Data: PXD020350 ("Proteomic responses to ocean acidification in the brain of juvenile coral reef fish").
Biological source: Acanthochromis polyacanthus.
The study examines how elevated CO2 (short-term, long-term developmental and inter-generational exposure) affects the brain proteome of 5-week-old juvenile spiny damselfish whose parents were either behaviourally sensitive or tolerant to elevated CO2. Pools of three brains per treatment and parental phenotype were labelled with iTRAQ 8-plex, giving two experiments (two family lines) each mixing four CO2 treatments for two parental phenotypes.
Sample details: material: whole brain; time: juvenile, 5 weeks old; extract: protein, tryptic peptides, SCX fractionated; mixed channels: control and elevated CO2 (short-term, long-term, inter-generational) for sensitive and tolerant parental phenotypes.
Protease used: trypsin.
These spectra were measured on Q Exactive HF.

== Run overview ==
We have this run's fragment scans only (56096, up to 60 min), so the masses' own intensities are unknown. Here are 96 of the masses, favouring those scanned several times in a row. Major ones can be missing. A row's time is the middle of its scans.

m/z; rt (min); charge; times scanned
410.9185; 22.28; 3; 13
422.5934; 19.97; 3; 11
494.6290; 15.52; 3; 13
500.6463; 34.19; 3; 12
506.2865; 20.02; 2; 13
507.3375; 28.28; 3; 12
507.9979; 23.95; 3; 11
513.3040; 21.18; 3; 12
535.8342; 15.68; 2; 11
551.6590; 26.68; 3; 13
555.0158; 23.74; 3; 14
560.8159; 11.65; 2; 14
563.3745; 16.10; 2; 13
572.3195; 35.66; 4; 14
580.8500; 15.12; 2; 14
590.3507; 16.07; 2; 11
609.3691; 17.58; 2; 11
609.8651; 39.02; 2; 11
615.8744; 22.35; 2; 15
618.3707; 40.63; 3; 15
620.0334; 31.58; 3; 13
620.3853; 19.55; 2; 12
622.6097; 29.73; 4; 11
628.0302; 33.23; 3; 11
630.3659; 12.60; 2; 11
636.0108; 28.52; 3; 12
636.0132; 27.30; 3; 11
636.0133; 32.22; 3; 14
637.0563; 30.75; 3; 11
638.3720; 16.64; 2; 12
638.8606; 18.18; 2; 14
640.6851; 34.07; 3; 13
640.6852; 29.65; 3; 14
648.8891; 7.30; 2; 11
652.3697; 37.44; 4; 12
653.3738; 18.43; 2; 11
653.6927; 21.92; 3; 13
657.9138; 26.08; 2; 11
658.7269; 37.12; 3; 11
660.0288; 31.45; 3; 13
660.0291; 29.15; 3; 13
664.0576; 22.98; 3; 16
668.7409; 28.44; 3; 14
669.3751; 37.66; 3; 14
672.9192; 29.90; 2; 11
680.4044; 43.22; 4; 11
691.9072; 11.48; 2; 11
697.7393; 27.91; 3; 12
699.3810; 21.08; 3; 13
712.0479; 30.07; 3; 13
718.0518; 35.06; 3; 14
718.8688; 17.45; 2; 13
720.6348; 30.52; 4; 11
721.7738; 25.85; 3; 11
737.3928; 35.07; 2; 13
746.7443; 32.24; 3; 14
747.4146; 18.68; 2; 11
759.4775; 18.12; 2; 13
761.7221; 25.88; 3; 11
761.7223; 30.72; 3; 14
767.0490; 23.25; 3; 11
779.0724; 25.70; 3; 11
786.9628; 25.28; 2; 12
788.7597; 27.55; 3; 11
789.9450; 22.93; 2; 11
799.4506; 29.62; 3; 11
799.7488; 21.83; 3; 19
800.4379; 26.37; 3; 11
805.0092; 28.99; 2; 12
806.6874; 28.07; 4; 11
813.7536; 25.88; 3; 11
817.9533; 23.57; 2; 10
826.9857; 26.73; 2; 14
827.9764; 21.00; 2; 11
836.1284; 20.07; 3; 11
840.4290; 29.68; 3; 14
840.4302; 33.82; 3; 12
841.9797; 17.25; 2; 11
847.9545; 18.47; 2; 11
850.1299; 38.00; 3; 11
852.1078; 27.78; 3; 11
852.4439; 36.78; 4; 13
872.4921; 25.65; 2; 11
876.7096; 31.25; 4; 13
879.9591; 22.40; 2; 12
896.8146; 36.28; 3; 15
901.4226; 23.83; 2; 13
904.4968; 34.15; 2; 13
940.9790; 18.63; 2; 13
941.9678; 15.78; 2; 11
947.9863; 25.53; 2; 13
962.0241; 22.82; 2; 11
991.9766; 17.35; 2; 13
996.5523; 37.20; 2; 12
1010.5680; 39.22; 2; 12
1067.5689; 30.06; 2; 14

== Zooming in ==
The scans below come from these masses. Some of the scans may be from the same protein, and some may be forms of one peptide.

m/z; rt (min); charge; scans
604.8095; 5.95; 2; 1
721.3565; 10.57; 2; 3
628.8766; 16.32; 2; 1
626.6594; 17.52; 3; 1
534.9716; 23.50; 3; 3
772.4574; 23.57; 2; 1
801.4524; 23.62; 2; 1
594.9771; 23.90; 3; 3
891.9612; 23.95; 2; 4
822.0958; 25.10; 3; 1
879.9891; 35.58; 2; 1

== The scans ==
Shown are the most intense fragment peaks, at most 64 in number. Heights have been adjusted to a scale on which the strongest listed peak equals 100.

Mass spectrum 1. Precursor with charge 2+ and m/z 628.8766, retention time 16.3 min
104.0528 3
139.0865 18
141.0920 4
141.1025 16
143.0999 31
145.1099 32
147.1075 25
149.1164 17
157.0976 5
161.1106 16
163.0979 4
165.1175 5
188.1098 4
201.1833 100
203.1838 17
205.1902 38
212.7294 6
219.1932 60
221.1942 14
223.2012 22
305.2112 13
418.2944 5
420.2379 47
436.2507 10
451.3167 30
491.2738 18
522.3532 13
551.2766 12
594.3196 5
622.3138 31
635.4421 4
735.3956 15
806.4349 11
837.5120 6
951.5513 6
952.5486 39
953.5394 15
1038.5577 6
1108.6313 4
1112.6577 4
Candidate peptides: unidentified

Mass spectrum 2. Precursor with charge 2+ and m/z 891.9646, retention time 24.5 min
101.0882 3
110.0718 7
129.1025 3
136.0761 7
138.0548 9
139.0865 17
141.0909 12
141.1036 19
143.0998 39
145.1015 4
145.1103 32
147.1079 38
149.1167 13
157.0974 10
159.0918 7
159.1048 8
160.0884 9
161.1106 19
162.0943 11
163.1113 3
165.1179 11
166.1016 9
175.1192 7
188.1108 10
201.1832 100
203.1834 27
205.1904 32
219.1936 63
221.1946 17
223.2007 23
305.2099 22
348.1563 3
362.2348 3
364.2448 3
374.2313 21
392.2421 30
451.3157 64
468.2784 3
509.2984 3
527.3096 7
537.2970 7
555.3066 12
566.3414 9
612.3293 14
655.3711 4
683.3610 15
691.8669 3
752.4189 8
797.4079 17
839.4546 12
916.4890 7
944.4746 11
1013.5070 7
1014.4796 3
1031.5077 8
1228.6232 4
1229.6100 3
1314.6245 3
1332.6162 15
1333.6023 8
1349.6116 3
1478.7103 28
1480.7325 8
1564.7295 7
Candidate peptides:
- (itraq8)-SYGANFSWDK(itraq8), 99%
Identified fragments:
451.32 y_1
566.34 y_2
752.42 y_3
839.45 y_4
1228.62 y_8
392.24 b_1
555.31 b_2
612.33 b_3
683.36 b_4
797.41 b_5
944.47 b_6
1031.51 b_7
1332.62 b_9
537.30 b_2-H2O
1013.51 b_7-H2O
1014.48 b_7-NH3
364.24 a_1
527.31 a_2
655.37 a_4
136.08 immonium Y
159.09 immonium W
305.21 tag ion

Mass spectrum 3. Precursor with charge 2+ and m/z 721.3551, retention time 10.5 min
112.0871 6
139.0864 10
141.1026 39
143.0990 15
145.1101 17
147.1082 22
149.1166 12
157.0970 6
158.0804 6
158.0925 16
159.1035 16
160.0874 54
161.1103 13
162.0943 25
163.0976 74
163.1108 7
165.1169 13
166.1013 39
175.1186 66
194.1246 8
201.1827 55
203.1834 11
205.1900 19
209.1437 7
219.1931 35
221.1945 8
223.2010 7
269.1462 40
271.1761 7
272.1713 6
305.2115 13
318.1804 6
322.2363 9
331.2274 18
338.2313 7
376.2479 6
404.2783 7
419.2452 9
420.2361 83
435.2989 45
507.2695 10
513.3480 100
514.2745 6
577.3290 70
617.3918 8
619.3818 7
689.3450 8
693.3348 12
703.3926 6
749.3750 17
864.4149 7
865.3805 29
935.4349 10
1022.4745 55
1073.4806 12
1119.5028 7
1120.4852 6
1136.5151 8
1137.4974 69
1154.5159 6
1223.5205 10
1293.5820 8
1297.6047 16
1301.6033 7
Candidate peptides:
- (itraq8)-DSGEGDTTSLR, 99%
Identified fragments:
175.12 y_1
577.33 y_5
749.38 y_7
935.43 y_9
1022.47 y_10
420.24 b_1
507.27 b_2
693.33 b_4
865.38 b_6
1154.52 b_9
158.09 y_1-NH3
271.18 y_2-NH3
112.09 immonium R-NH3
305.21 tag ion

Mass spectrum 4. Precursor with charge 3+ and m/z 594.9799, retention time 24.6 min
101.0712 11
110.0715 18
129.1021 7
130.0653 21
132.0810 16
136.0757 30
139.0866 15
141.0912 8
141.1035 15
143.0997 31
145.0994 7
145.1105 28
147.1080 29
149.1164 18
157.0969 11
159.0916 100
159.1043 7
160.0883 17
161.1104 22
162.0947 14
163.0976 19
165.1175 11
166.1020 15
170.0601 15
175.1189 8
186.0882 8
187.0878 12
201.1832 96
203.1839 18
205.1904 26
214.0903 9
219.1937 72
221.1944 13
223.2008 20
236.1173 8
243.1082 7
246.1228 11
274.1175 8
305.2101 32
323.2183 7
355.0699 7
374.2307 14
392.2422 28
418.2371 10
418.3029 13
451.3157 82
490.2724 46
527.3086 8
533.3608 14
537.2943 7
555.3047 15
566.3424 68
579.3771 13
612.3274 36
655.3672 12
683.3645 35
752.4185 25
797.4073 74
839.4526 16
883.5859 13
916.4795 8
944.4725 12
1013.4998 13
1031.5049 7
The same neutral mass as scan 2, at another charge and at about the same time. The peaks in common include scan 2's b_4, b_5, b_6, b_7, y_1, y_2, y_3 and y_4.
Candidate peptides:
- (itraq8)-SYGANFSWDK(itraq8), 99%
Identified fragments:
451.32 y_1
566.34 y_2
752.42 y_3
839.45 y_4
392.24 b_1
555.30 b_2
612.33 b_3
683.36 b_4
797.41 b_5
944.47 b_6
1031.50 b_7
537.29 b_2-H2O
1013.50 b_7-H2O
527.31 a_2
655.37 a_4
916.48 a_6
243.11 int(GAN)
136.08 immonium Y
159.09 immonium W
305.21 tag ion

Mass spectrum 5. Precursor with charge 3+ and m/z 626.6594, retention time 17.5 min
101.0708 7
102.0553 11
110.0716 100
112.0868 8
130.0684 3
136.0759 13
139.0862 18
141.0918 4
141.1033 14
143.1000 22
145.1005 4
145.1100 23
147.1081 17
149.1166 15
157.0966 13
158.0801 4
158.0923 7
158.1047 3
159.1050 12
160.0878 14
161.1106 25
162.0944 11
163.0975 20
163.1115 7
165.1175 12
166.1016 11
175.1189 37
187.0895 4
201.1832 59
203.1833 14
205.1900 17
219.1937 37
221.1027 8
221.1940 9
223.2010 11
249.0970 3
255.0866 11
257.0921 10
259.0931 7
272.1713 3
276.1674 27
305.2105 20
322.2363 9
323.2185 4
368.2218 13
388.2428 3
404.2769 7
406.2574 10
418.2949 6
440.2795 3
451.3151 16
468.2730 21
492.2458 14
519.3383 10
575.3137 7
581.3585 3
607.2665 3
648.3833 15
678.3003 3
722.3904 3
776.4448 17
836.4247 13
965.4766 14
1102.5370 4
Candidate peptides:
- (itraq8)-TLEQHENFTEVAR, 99%
Identified fragments:
175.12 y_1
575.31 y_5
722.39 y_6
836.42 y_7
965.48 y_8
1102.54 y_9
406.26 b_1
519.34 b_2
648.38 b_3
776.44 b_4
158.09 y_1-NH3
101.07 immonium Q
102.06 immonium E
110.07 immonium H
112.09 immonium R-NH3
305.21 tag ion

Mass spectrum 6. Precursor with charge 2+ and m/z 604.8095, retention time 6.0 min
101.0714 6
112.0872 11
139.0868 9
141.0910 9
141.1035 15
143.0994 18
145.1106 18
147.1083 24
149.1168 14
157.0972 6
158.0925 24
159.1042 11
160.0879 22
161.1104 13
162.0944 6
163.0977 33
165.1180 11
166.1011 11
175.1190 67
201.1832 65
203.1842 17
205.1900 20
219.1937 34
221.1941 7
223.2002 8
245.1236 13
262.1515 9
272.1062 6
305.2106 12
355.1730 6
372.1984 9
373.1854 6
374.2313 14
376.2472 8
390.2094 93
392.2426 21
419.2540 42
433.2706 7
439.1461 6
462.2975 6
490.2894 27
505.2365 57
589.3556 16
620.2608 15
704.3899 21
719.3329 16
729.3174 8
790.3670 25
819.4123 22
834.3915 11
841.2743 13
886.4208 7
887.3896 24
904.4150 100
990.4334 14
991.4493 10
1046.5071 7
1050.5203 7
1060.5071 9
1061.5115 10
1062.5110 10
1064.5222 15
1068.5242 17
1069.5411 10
Candidate peptides:
- (itraq8)-NAVDDQSR, 99%
Identified fragments:
175.12 y_1
262.15 y_2
390.21 y_3
505.24 y_4
620.26 y_5
719.33 y_6
790.37 y_7
419.25 b_1
490.29 b_2
589.36 b_3
704.39 b_4
819.41 b_5
158.09 y_1-NH3
245.12 y_2-NH3
372.20 y_3-H2O
373.19 y_3-NH3
462.30 a_2
101.07 immonium Q
112.09 immonium R-NH3
305.21 tag ion

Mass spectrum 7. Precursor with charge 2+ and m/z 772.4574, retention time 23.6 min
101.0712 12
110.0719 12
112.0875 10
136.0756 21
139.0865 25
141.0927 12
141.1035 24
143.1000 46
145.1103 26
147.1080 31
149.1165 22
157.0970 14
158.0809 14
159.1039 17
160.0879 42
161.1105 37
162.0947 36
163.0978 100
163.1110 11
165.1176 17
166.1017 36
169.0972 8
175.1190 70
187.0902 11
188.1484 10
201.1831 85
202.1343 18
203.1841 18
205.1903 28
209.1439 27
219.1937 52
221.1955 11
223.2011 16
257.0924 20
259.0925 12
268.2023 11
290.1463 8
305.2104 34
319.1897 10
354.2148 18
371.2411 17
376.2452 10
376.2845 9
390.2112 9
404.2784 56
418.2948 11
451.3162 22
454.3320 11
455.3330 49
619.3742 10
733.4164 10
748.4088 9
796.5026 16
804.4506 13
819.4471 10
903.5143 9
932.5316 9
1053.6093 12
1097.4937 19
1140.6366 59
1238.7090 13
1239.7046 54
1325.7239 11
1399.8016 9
Candidate peptides:
- (itraq8)-VSQEALLQPVR, 99%
Identified fragments:
175.12 y_1
371.24 y_3
796.50 y_7
1053.61 y_9
1140.64 y_10
404.28 b_1
619.37 b_3
748.41 b_4
819.45 b_5
932.53 b_6
354.21 y_3-NH3
376.28 a_1
101.07 immonium Q
112.09 immonium R-NH3
305.21 tag ion

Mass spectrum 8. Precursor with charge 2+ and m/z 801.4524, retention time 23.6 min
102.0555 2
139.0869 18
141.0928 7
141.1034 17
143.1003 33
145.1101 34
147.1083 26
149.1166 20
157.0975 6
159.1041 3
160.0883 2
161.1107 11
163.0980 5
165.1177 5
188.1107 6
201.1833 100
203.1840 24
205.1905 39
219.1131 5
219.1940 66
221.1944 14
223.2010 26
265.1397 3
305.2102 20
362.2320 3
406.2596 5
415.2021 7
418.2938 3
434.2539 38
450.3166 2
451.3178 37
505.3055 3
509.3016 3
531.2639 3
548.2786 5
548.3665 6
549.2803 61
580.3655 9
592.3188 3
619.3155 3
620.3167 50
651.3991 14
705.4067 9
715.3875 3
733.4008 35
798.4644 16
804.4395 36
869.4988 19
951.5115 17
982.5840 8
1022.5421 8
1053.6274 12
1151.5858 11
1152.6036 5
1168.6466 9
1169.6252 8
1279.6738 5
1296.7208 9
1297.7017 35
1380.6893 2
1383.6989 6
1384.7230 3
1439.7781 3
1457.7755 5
Candidate peptides:
- (itraq8)-EDAIAFAEK(itraq8), 99%
Identified fragments:
451.32 y_1
580.37 y_2
651.40 y_3
798.46 y_4
869.50 y_5
982.58 y_6
1053.63 y_7
1168.65 y_8
434.25 b_1
549.28 b_2
620.32 b_3
733.40 b_4
804.44 b_5
951.51 b_6
1022.54 b_7
1151.59 b_8
715.39 b_4-H2O
406.26 a_1
592.32 a_3
705.41 a_4
102.06 immonium E
305.21 tag ion

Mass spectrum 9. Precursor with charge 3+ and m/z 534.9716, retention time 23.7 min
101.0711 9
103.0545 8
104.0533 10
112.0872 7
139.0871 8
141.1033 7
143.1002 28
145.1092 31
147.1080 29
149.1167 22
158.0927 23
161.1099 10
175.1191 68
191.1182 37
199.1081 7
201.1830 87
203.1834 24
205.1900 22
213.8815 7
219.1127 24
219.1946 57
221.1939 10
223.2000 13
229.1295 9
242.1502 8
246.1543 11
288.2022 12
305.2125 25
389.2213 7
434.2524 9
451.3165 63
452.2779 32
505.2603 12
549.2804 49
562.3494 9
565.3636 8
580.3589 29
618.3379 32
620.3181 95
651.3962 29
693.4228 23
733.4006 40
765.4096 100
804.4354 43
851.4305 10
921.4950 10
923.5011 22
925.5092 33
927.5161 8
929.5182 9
Candidate peptides:
- (itraq8)-EDAIAFAEK(itraq8) picked at isotope +1, 99%
Identified fragments:
451.32 y_1
580.36 y_2
651.40 y_3
434.25 b_1
549.28 b_2
620.32 b_3
733.40 b_4
804.44 b_5
562.35 y_2-H2O
305.21 tag ion

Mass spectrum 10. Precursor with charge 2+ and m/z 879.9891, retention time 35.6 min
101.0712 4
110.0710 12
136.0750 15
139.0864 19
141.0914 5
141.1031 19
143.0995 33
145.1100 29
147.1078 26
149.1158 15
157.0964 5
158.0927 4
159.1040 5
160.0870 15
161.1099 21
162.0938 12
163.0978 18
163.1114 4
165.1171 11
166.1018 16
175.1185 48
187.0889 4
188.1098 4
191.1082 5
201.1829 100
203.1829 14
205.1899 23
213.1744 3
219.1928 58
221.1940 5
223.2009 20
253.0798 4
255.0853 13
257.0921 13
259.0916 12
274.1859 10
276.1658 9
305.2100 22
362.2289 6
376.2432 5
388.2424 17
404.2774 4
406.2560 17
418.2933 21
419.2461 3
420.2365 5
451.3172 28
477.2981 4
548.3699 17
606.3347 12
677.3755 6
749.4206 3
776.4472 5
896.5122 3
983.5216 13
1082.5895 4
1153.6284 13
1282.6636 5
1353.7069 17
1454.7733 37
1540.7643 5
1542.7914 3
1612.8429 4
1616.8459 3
Candidate peptides:
- (itraq8)-TAEAVSFANLLYR, 99%
Identified fragments:
175.12 y_1
749.42 y_6
896.51 y_7
983.52 y_8
1082.59 y_9
1153.63 y_10
1282.66 y_11
1353.71 y_12
406.26 b_1
477.30 b_2
606.33 b_3
677.38 b_4
776.45 b_5
158.09 y_1-NH3
136.08 immonium Y
305.21 tag ion

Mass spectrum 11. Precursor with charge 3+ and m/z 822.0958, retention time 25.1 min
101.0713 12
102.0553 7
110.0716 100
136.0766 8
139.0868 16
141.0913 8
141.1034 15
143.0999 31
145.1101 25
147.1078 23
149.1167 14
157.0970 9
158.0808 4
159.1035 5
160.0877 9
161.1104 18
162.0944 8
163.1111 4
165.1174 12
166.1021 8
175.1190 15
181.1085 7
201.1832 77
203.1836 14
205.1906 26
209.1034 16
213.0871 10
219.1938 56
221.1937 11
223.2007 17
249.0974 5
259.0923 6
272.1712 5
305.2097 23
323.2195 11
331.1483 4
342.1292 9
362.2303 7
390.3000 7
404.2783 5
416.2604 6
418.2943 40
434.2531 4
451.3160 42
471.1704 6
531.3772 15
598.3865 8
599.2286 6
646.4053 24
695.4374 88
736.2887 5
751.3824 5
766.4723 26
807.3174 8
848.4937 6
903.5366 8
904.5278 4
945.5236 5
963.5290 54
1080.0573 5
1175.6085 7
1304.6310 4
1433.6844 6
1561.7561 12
Candidate peptides:
- (itraq8)-LLDTTDPDEEQHAPFK(itraq8), 99%
Identified fragments:
451.32 y_1
598.39 y_2
695.44 y_3
766.47 y_4
903.54 y_5
751.38 y_10^2
418.29 b_1
531.38 b_2
646.41 b_3
848.49 b_5
963.53 b_6
1175.61 b_8
1304.63 b_9
1433.68 b_10
1561.76 b_11
945.52 b_6-H2O
390.30 a_1
181.11 int(HA-CO)
209.10 int(HA)
213.09 int(DP)
259.09 int(EE)
342.13 int(PDE)
471.17 int(PDEE)
599.23 int(PDEEQ)
736.29 int(PDEEQH)
101.07 immonium Q
102.06 immonium E
110.07 immonium H
305.21 tag ion

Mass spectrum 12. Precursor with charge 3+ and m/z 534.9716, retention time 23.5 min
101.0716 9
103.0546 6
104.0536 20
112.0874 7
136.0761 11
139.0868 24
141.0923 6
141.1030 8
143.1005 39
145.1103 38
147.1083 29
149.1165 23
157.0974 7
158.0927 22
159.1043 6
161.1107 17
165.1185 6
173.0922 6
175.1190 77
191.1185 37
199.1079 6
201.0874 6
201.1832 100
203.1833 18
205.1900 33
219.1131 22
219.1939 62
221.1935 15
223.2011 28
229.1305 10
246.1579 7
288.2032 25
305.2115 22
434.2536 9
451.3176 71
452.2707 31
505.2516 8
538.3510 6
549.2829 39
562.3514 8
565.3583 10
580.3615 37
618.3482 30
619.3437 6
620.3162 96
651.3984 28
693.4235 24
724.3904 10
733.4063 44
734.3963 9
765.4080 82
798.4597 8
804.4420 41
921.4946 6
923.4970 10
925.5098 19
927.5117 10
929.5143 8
Candidate peptides:
- (itraq8)-EDAIAFAEK(itraq8) picked at isotope +1, 99%
Identified fragments:
451.32 y_1
580.36 y_2
651.40 y_3
798.46 y_4
434.25 b_1
549.28 b_2
620.32 b_3
733.41 b_4
804.44 b_5
562.35 y_2-H2O
305.21 tag ion

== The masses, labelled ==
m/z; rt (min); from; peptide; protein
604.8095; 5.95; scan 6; (itraq8)-NAVDDQSR; ANK1
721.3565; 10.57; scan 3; (itraq8)-DSGEGDTTSLR; ANK1
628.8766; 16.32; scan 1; unknown; -
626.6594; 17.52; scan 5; (itraq8)-TLEQHENFTEVAR; ANK1
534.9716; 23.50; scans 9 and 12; (itraq8)-EDAIAFAEK(itraq8) picked at isotope +1; NADH dehydrogenase [ubiquinone] iron-sulfur protein 4, mitochondrial (A0A3Q1EJB6)
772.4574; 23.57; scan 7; (itraq8)-VSQEALLQPVR; ANK1
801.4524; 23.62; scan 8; (itraq8)-EDAIAFAEK(itraq8); NADH dehydrogenase [ubiquinone] iron-sulfur protein 4, mitochondrial (A0A3Q1EJB6)
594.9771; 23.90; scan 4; (itraq8)-SYGANFSWDK(itraq8); NADH dehydrogenase [ubiquinone] iron-sulfur protein 4, mitochondrial (A0A3Q1EJB6)
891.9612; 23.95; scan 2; (itraq8)-SYGANFSWDK(itraq8); NADH dehydrogenase [ubiquinone] iron-sulfur protein 4, mitochondrial (A0A3Q1EJB6)
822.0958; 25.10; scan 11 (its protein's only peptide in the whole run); (itraq8)-LLDTTDPDEEQHAPFK(itraq8); Thy-1 cell surface antigen (A0A3Q1EZ58) (rests on one peptide)
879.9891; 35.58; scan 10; (itraq8)-TAEAVSFANLLYR; ANK1

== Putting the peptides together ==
- Scans 2, 4, 8, 9 and 12: 2 peptides of NADH dehydrogenase [ubiquinone] iron-sulfur protein 4, mitochondrial (A0A3Q1EJB6). These scans cover residues 127-135 and 154-163 of its 170 residues.
- Scans 3, 5, 6, 7 and 10: 5 peptides of Ankyrin 1 (ANK1, A0A3Q1HA50). These scans cover residues 333-343, 391-403, 441-453 and 852-870 of its 933 residues.